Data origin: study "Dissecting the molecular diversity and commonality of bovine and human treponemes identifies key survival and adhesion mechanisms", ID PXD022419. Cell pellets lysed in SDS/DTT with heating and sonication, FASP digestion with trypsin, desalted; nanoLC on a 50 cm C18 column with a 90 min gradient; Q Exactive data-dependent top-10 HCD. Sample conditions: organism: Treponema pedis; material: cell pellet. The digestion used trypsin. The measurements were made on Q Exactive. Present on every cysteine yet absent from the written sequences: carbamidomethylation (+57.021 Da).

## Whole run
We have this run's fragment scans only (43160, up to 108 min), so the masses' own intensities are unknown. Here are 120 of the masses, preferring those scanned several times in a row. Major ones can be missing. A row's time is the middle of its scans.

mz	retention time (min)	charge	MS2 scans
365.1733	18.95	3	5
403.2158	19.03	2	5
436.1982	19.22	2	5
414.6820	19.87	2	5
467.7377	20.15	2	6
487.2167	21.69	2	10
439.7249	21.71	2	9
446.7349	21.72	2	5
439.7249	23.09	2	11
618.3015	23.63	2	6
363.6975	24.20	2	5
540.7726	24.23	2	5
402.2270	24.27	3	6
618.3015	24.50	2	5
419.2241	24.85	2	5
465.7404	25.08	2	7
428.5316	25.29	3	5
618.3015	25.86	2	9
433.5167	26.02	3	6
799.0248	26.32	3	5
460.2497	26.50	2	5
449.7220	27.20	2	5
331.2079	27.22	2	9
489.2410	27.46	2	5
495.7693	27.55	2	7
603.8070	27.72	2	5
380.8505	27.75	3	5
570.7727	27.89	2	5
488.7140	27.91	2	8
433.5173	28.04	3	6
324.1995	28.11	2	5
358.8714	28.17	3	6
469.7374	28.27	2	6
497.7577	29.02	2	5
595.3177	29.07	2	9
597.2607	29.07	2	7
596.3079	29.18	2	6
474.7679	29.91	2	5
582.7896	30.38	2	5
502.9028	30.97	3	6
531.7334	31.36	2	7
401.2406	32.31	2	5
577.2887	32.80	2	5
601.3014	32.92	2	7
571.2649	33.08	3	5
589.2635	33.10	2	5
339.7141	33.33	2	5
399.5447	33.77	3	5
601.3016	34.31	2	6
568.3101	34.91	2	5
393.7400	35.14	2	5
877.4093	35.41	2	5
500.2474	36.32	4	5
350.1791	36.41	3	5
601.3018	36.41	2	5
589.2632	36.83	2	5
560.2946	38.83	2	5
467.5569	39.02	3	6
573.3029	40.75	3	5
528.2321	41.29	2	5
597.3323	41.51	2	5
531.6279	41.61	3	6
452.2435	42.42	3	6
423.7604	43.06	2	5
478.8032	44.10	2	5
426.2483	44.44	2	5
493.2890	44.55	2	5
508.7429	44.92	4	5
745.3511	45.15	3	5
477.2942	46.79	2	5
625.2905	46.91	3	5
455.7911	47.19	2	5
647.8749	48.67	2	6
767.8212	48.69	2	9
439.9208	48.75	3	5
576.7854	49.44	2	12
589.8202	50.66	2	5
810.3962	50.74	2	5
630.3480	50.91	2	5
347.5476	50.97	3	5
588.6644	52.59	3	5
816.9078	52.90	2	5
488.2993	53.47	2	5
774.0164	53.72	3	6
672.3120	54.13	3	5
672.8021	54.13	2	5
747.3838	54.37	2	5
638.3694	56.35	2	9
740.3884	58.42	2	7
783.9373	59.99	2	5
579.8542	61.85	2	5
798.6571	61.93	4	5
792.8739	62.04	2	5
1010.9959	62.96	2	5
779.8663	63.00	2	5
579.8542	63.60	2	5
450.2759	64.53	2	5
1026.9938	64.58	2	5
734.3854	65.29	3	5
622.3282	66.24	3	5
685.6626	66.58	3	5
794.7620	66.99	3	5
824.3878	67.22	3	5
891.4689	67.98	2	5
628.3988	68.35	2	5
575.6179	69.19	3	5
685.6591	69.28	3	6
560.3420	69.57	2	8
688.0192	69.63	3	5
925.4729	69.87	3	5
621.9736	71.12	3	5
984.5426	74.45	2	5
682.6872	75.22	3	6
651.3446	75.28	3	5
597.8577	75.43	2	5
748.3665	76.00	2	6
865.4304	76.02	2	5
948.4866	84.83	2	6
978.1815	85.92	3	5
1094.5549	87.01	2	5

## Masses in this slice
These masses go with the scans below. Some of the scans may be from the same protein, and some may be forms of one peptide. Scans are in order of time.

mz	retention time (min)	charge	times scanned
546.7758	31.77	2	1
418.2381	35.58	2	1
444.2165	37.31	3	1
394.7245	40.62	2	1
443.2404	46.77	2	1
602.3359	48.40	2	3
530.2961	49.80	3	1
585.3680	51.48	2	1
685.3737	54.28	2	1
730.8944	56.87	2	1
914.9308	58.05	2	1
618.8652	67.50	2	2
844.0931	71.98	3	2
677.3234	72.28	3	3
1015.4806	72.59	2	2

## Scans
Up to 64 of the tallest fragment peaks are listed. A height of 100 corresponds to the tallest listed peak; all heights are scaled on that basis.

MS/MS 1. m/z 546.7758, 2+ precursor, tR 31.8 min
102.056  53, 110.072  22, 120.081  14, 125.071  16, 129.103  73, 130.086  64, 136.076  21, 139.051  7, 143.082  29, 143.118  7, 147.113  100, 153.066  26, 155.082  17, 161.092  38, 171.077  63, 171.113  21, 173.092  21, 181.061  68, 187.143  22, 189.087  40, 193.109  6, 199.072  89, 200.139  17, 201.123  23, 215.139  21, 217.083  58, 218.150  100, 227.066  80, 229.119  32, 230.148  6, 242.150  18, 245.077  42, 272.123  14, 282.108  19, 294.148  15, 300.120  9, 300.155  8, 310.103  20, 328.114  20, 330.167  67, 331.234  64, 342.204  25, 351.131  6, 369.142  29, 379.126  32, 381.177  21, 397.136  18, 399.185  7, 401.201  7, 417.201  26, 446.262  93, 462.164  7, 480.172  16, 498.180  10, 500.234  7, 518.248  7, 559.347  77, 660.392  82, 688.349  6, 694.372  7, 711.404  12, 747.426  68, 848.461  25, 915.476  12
Assigned peaks:
147.113 → y1 +K
218.150 → y2 +A
331.234 → y3 +L
446.262 → y4 +D
559.347 → y5 +L
660.392 → y6 +T
747.426 → y7 +S
245.077 → b2 +ED
129.103 → y1-H2O
130.086 → y1-NH3
200.139 → y2-H2O
201.123 → y2-NH3
227.066 → b2-H2O
328.114 → b3-H2O
102.056 → a1
217.083 → a2
161.092 → internal-TS-CO
171.077 → internal-TS-H2O
187.143 → internal-TL-CO
189.087 → internal-TS
215.139 → internal-TL
229.119 → internal-LD
300.155 → internal-DLA
330.167 → internal-TLD
342.204 → internal-LDL
417.201 → internal-STLD
Leading candidate: EDTSTLDLAK (very strong)

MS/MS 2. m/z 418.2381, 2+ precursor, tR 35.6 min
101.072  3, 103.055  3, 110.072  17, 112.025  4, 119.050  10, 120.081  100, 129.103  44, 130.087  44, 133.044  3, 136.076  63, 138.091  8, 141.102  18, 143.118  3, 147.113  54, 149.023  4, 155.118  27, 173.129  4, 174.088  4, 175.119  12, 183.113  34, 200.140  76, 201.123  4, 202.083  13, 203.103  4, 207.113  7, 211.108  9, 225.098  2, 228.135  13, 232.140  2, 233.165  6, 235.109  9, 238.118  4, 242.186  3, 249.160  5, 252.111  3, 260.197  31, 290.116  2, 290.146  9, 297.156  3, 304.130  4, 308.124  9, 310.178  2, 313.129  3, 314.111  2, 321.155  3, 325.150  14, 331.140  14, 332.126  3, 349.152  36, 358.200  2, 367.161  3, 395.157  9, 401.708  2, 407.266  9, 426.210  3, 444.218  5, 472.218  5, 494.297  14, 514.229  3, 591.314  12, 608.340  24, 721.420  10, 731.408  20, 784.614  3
Assigned peaks:
147.113 → y1 +K
260.197 → y2 +I
407.266 → y3 +F
494.297 → y4 +S
608.340 → y5 +N
721.420 → y6 +L
228.135 → b2 +NL
129.103 → y1-H2O
130.087 → y1-NH3
242.186 → y2-H2O
591.314 → y5-NH3
211.108 → b2-NH3
325.150 → b3-NH3
200.140 → a2
174.088 → internal-NS-CO
202.083 → internal-NS
207.113 → internal-SF-CO
235.109 → internal-SF
331.140 → internal-NSF-H2O
349.152 → internal-NSF
120.081 → immonium F
Leading candidate: NLNSFIK (very strong)

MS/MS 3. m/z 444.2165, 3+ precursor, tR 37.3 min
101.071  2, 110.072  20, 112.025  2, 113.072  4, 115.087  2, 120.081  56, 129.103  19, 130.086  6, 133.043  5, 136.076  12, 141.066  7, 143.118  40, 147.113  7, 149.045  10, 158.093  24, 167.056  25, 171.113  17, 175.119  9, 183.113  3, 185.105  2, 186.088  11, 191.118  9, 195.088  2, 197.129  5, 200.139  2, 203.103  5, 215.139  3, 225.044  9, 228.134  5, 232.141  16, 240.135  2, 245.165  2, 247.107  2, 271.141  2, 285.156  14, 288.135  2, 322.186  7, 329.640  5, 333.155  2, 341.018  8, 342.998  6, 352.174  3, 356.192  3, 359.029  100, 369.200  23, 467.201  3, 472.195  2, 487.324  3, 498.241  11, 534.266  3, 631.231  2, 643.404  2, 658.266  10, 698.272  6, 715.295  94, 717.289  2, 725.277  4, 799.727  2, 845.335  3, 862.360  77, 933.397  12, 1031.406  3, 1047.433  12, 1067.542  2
Assigned peaks:
175.119 → y1 +R
232.141 → y2 +G
369.200 → y3 +H
185.105 → y3²⁺
498.241 → y4 +E
658.266 → y5 +C
329.640 → y5²⁺
715.295 → y6 +G
862.360 → y7 +F
933.397 → y8 +A
467.201 → y8²⁺
1047.433 → y9 +N
171.113 → b2 +IG
158.093 → y1-NH3
352.174 → y3-NH3
698.272 → y6-NH3
845.335 → y7-NH3
143.118 → a2
186.088 → internal-NA
195.088 → internal-HG
200.139 → internal-IN-CO
228.134 → internal-IN
285.156 → internal-GIN
333.155 → internal-NAF
356.192 → internal-GINA
110.072 → immonium H
120.081 → immonium F
133.043 → immonium C(cam)
Leading candidate: IGINAFGCEHGR (very strong)

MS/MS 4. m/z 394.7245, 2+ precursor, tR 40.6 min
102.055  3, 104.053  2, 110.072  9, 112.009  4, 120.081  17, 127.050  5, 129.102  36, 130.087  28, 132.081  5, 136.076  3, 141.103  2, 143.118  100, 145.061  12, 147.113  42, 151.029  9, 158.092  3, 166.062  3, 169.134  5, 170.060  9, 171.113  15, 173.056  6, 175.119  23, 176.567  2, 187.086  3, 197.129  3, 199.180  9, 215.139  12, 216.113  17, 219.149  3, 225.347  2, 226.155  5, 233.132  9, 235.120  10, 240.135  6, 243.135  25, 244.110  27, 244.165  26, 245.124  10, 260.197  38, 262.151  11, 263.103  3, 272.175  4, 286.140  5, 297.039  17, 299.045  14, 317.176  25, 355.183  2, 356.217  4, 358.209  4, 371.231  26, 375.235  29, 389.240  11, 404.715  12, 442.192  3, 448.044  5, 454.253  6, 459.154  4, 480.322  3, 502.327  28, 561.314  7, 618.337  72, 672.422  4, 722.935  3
Assigned peaks:
175.119 → y1 +R
262.151 → y2 +S
375.235 → y3 +I
561.314 → y4 +W
618.337 → y5 +G
171.113 → b2 +GL
158.092 → y1-NH3
245.124 → y2-NH3
358.209 → y3-NH3
143.118 → a2
Leading candidate: GLGWISR (very strong)

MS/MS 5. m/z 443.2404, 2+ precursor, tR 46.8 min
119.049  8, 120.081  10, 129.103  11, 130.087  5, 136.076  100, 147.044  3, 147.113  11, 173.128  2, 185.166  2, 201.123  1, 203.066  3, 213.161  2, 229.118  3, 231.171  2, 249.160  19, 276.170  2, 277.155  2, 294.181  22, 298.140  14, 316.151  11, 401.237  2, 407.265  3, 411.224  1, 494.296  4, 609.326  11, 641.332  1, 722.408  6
Assigned peaks:
147.113 → y1 +K
294.181 → y2 +F
407.265 → y3 +I
494.296 → y4 +S
609.326 → y5 +D
722.408 → y6 +L
277.155 → b2 +YL
129.103 → y1-H2O
130.087 → y1-NH3
276.170 → y2-H2O
249.160 → a2
173.128 → internal-SI-CO
201.123 → internal-SI
203.066 → internal-DS
229.118 → internal-LD
298.140 → internal-LDS-H2O
316.151 → internal-LDS
120.081 → immonium F
136.076 → immonium Y
Leading candidate: YLDSIFK (strong)

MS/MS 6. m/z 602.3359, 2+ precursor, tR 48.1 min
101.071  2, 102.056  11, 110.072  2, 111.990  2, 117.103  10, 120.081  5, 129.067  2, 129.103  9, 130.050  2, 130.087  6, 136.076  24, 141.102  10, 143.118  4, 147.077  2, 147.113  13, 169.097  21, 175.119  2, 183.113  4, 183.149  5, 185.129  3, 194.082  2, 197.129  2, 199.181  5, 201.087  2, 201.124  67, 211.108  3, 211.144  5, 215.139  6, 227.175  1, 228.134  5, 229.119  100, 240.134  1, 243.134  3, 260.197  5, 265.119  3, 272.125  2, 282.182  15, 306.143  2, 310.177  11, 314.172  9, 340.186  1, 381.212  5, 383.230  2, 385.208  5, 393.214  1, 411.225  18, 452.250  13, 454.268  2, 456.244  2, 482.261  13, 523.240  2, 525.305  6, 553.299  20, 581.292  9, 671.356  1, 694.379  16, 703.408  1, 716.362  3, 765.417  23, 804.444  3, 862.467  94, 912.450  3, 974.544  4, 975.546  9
Assigned peaks:
147.113 → y1 +K
310.177 → y2 +Y
381.212 → y3 +A
452.250 → y4 +A
581.292 → y5 +E
694.379 → y6 +L
765.417 → y7 +A
862.467 → y8 +P
975.546 → y9 +L
229.119 → b2 +VE
129.103 → y1-H2O
130.087 → y1-NH3
211.108 → b2-H2O
201.124 → a2
141.102 → internal-PA-CO
169.097 → internal-PA
183.149 → internal-LP-CO
185.129 → internal-AL
201.087 → internal-EA
211.144 → internal-LP
215.139 → internal-EL-CO
243.134 → internal-EL
272.125 → internal-EAA
282.182 → internal-LPA
306.143 → internal-AAY
314.172 → internal-ALE
340.186 → internal-ELP
385.208 → internal-ALEA
411.225 → internal-ELPA
482.261 → internal-PALEA
553.299 → internal-PALEAA
102.056 → immonium E
136.076 → immonium Y
Leading candidate: VELPALEAAYK (very strong)

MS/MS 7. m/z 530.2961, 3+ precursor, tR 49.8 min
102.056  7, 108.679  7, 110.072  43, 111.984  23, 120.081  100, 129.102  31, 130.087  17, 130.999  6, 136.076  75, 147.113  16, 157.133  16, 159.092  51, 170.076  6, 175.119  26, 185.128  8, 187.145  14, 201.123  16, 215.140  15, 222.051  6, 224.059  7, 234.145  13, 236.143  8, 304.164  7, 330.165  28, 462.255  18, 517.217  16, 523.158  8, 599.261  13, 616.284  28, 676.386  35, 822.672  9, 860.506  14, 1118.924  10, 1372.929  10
Assigned peaks:
147.113 → y1 +K
234.145 → y2 +S
462.255 → y4 +DL
676.386 → y6 +TI
860.506 → y8 +AI
517.217 → b4
616.284 → b5 +V
129.102 → y1-H2O
130.087 → y1-NH3
599.261 → b5-NH3
330.165 → internal-TID
Leading candidate: KNCNVIAITIDLSK (very strong)

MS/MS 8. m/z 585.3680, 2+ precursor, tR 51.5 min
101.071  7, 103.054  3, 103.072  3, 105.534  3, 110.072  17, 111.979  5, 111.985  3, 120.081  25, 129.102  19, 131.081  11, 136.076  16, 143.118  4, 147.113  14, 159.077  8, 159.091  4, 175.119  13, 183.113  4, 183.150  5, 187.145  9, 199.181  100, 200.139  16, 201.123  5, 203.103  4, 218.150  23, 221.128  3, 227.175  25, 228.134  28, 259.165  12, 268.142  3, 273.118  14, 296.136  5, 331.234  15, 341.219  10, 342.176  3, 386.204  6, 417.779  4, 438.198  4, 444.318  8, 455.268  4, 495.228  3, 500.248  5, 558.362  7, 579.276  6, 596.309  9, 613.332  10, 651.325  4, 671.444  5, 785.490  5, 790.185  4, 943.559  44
Assigned peaks:
147.113 → y1 +K
218.150 → y2 +A
331.234 → y3 +L
444.318 → y4 +L
558.362 → y5 +N
671.444 → y6 +L
785.490 → y7 +N
943.559 → y9 +SA
227.175 → b2 +LL
129.102 → y1-H2O
200.139 → y2-H2O
201.123 → y2-NH3
199.181 → a2
131.081 → internal-SA-CO
159.077 → internal-SA
228.134 → internal-NL
273.118 → internal-SAN
341.219 → internal-LNL
342.176 → internal-NLN
386.204 → internal-LSAN
Leading candidate: LLSANLNLLAK (very strong)

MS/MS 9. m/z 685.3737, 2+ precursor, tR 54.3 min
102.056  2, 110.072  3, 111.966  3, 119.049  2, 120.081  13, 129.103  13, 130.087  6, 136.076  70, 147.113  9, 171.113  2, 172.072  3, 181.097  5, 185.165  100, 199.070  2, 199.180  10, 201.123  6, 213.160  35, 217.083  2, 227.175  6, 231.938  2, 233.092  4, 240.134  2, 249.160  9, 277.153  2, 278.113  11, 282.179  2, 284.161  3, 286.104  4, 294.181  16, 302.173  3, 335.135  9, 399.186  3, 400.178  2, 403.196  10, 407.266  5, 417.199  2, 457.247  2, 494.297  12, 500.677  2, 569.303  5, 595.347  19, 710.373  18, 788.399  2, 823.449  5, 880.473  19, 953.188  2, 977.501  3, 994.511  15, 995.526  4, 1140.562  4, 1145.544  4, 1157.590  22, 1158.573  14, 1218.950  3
Assigned peaks:
147.113 → y1 +K
294.181 → y2 +F
407.266 → y3 +L
494.297 → y4 +S
595.347 → y5 +T
710.373 → y6 +D
823.449 → y7 +I
880.473 → y8 +G
994.511 → y9 +N
1157.590 → y10 +Y
213.160 → b2 +VI
129.103 → y1-H2O
130.087 → y1-NH3
277.153 → y2-NH3
977.501 → y9-NH3
1140.562 → y10-NH3
185.165 → a2
171.113 → internal-GI
172.072 → internal-NG
199.070 → internal-DT-H2O
201.123 → internal-SL
217.083 → internal-DT
278.113 → internal-YN
284.161 → internal-TSL-H2O
302.173 → internal-TSL
335.135 → internal-YNG
417.199 → internal-IDTS
120.081 → immonium F
136.076 → immonium Y
Leading candidate: VIYNGIDTSLFK (very strong)

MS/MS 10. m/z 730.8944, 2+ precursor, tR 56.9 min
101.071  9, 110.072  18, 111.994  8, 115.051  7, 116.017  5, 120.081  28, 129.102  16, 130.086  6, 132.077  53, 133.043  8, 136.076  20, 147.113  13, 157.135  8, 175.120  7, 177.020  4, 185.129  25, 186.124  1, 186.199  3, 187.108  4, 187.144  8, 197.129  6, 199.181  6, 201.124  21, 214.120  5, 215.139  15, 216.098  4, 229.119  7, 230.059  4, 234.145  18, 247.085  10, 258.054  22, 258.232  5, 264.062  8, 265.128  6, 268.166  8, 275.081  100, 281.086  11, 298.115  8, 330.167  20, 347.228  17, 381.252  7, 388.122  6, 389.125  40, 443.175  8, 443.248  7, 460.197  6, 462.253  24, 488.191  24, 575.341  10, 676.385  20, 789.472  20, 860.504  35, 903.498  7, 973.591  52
Against scan 7, the neutral mass is about 128.09 Da lighter. Recurring here: scan 7's y1, y2, y4, y6 and y8. Moved by the same mass: scan 7's b4 to 389.125 (b3 here), b5 to 488.191 (b4 here).
Assigned peaks:
147.113 → y1 +K
234.145 → y2 +S
347.228 → y3 +L
462.253 → y4 +D
575.341 → y5 +I
676.385 → y6 +T
789.472 → y7 +I
860.504 → y8 +A
973.591 → y9 +I
275.081 → b2 +NC
389.125 → b3 +N
488.191 → b4 +V
129.102 → y1-H2O
130.086 → y1-NH3
258.054 → b2-NH3
247.085 → a2
460.197 → a4
157.135 → internal-IA-CO
185.129 → internal-IA
186.124 → internal-NV-CO
187.144 → internal-IT-CO
197.129 → internal-IT-H2O
201.124 → internal-LS
214.120 → internal-NV
215.139 → internal-IT
229.119 → internal-ID
330.167 → internal-TID
443.248 → internal-ITID
133.043 → immonium C(cam)
Leading candidate: NCNVIAITIDLSK (very strong)

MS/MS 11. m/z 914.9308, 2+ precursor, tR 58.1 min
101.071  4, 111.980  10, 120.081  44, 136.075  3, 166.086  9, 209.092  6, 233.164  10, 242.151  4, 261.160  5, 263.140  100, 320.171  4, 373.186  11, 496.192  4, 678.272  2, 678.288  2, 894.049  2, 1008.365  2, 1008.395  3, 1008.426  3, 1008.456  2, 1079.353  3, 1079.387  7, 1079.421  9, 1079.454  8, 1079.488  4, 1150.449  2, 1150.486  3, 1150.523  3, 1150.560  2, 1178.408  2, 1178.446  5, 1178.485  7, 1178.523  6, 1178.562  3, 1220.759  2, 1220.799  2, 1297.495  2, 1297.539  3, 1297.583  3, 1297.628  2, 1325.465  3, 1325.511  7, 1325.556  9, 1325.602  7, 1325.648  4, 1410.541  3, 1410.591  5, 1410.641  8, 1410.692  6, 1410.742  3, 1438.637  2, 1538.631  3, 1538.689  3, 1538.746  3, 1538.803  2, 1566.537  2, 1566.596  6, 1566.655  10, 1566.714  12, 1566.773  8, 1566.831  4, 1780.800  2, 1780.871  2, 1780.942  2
Assigned peaks:
166.086 → y1 +F
263.140 → y2 +P
320.171 → b2 +YR
678.288 → b5 +END
1008.395 → b8 +NSE
1079.454 → b9 +A
1178.523 → b10 +V
1325.556 → b11 +F
1438.637 → b12 +I
1566.714 → b13 +Q
373.186 → y3-H2O
496.192 → b8-NH3²⁺
1297.583 → a11
233.164 → internal-FI-CO
242.151 → internal-IQ
261.160 → internal-FI
101.071 → immonium Q
120.081 → immonium F
136.075 → immonium Y
Leading candidate: YRENDNSEAVFIQPF (very strong)

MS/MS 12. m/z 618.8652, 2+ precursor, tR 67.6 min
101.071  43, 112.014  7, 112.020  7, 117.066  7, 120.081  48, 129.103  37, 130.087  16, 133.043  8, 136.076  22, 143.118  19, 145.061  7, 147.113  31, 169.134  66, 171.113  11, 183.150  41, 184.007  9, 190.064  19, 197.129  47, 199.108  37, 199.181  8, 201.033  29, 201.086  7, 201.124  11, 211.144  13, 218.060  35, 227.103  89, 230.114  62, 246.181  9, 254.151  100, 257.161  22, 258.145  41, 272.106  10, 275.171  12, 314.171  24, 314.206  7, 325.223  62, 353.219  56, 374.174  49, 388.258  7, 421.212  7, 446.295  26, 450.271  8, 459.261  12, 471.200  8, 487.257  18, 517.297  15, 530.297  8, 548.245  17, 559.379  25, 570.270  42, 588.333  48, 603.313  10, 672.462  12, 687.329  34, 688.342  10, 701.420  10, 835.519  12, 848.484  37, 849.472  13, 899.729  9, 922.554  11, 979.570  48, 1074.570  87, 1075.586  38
Assigned peaks:
147.113 → y1 +K
246.181 → y2 +V
446.295 → y4 +SL
559.379 → y5 +L
672.462 → y6 +I
835.519 → y7 +Y
922.554 → y8 +S
979.570 → y9 +G
145.061 → b2 +SG
258.145 → b3 +I
129.103 → y1-H2O
130.087 → y1-NH3
117.066 → a2
136.076 → immonium Y
Leading candidate: SGIGSYILSLVK (very strong)
Another precursor seems to contribute: GCPVGVPIPEFIAEIQK/3 at m/z 618.67, with b2 218.060, y2 275.171, b5 471.200, y4 517.297, b6 570.270, y5 588.333, y6 701.420, y7 848.484

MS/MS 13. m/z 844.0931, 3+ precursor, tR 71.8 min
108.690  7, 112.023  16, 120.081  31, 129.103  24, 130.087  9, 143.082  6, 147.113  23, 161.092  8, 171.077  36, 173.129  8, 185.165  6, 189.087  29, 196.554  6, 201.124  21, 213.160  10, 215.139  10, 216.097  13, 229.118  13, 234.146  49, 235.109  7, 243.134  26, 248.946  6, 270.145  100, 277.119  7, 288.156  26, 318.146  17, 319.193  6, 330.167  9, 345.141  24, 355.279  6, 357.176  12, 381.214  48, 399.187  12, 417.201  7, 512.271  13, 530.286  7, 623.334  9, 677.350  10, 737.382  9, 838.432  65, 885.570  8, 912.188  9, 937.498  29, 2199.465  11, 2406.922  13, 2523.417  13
Assigned peaks:
147.113 → y1 +K
234.146 → y2 +S
381.214 → y3 +F
623.334 → y5 +EI
737.382 → y6 +N
838.432 → y7 +T
937.498 → y8 +V
189.087 → b2 +ST
288.156 → b3 +V
530.286 → b5 +LE
677.350 → b6 +F
129.103 → y1-H2O
130.087 → y1-NH3
171.077 → b2-H2O
270.145 → b3-H2O
512.271 → b5-H2O
161.092 → a2
173.129 → internal-TV-CO
185.165 → internal-VL-CO
201.124 → internal-TV
213.160 → internal-VL
215.139 → internal-TI
216.097 → internal-NT
229.118 → internal-ID
235.109 → internal-FS
243.134 → internal-LE
277.119 → internal-EF
330.167 → internal-TID
345.141 → internal-TNE
357.176 → internal-NEI
417.201 → internal-STID
120.081 → immonium F
Leading candidate: STVLEFSTIDLDGNTVTNEIFSK (strong)

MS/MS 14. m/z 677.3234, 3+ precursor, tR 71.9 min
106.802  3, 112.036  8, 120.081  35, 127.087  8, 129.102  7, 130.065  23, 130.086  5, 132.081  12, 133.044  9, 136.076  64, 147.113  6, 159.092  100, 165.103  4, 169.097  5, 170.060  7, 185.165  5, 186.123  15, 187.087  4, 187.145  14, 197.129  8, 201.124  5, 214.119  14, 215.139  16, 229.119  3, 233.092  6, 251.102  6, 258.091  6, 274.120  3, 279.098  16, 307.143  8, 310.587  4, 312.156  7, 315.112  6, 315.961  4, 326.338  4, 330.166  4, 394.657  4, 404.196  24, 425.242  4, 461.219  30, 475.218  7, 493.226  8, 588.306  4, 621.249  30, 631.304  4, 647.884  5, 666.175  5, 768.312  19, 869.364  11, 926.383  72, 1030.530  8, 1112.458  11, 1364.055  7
Assigned peaks:
147.113 → y1 +K
307.143 → y2 +C
404.196 → y3 +P
461.219 → y4 +G
621.249 → y5 +C
768.312 → y6 +F
869.364 → y7 +T
926.383 → y8 +G
1112.458 → y9 +W
279.098 → b2 +YD
493.226 → b4 +LT
129.102 → y1-H2O
130.086 → y1-NH3
475.218 → b4-H2O
588.306 → b5-H2O
251.102 → a2
186.123 → internal-VN-CO
187.145 → internal-LT-CO
197.129 → internal-LT-H2O
201.124 → internal-DL-CO
214.119 → internal-VN
215.139 → internal-LT
229.119 → internal-DL
258.091 → internal-PC
312.156 → internal-DLT-H2O
315.112 → internal-CGP
330.166 → internal-DLT
120.081 → immonium F
133.044 → immonium C(cam)
136.076 → immonium Y
159.092 → immonium W
Leading candidate: YDLTLVNVWGTFCGPCK (very strong)

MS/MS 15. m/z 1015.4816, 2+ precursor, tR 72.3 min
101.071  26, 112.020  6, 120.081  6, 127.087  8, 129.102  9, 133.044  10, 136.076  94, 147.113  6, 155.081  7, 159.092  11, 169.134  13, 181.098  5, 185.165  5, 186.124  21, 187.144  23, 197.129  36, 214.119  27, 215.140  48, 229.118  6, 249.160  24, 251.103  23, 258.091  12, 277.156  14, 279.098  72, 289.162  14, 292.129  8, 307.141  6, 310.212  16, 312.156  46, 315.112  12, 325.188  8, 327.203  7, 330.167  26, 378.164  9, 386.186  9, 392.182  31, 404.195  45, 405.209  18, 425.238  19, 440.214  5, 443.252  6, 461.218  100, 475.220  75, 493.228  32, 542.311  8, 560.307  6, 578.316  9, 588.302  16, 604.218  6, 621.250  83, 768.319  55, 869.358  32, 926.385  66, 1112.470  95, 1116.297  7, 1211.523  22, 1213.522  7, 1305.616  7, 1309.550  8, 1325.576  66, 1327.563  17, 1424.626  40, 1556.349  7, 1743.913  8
The same neutral mass as scan 14, at another charge and at about the same time. Shared peaks include that scan's y2, y3, y4, y5, y6, y7, y8 and y9.
Assigned peaks:
147.113 → y1 +K
307.141 → y2 +C
404.195 → y3 +P
461.218 → y4 +G
621.250 → y5 +C
768.319 → y6 +F
869.358 → y7 +T
926.385 → y8 +G
1112.470 → y9 +W
1211.523 → y10 +V
1325.576 → y11 +N
1424.626 → y12 +V
279.098 → b2 +YD
392.182 → b3 +L
493.228 → b4 +T
129.102 → y1-H2O
386.186 → y3-H2O
604.218 → y5-NH3
475.220 → b4-H2O
588.302 → b5-H2O
251.103 → a2
127.087 → internal-GP-CO
155.081 → internal-GP
186.124 → internal-VN-CO
187.144 → internal-LT-CO
197.129 → internal-LT-H2O
214.119 → internal-VN
215.140 → internal-LT
229.118 → internal-DL
258.091 → internal-PC
312.156 → internal-DLT-H2O
315.112 → internal-CGP
327.203 → internal-LVN
330.167 → internal-DLT
443.252 → internal-DLTL
120.081 → immonium F
133.044 → immonium C(cam)
136.076 → immonium Y
159.092 → immonium W
Leading candidate: YDLTLVNVWGTFCGPCK (very strong)

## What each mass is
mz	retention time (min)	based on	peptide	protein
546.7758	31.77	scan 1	EDTSTLDLAK	Thioredoxin (S6A8U8)
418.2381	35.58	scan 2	NLNSFIK	Mannosyltransferase (S5ZQ25)
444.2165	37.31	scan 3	IGINAFGCEHGR	Mannosyltransferase (S5ZQ25)
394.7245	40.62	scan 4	GLGWISR	Mannosyltransferase (S5ZQ25)
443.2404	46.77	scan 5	YLDSIFK	Mannosyltransferase (S5ZQ25)
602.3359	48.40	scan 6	VELPALEAAYK	Thioredoxin (S6A8U8)
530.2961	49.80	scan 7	KNCNVIAITIDLSK	Thioredoxin (S6A8U8)
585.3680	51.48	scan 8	LLSANLNLLAK	Mannosyltransferase (S5ZQ25)
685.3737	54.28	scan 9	VIYNGIDTSLFK	Mannosyltransferase (S5ZQ25)
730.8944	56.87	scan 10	NCNVIAITIDLSK	Thioredoxin (S6A8U8)
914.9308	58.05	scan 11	YRENDNSEAVFIQPF	Mannosyltransferase (S5ZQ25)
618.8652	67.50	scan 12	SGIGSYILSLVK	Mannosyltransferase (S5ZQ25)
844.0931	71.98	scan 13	STVLEFSTIDLDGNTVTNEIFSK	Thioredoxin (S6A8U8)
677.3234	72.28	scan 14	YDLTLVNVWGTFCGPCK	Thioredoxin (S6A8U8)
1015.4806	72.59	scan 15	YDLTLVNVWGTFCGPCK	Thioredoxin (S6A8U8)

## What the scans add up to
- Scans 1, 6, 7, 10, 13, 14 and 15: 6 peptides of Thioredoxin (TPE_1980, S6A8U8, Treponema pedis). These scans cover residues 61-111 and 116-139 of its 208 residues.
- Scans 2, 3, 4, 5, 8, 9, 11 and 12: 8 peptides of Mannosyltransferase (TPE_2273, S5ZQ25, Treponema pedis). These scans cover residues 3-26, 75-81, 112-122, 158-184, 345-351 and 364-370 of its 373 residues.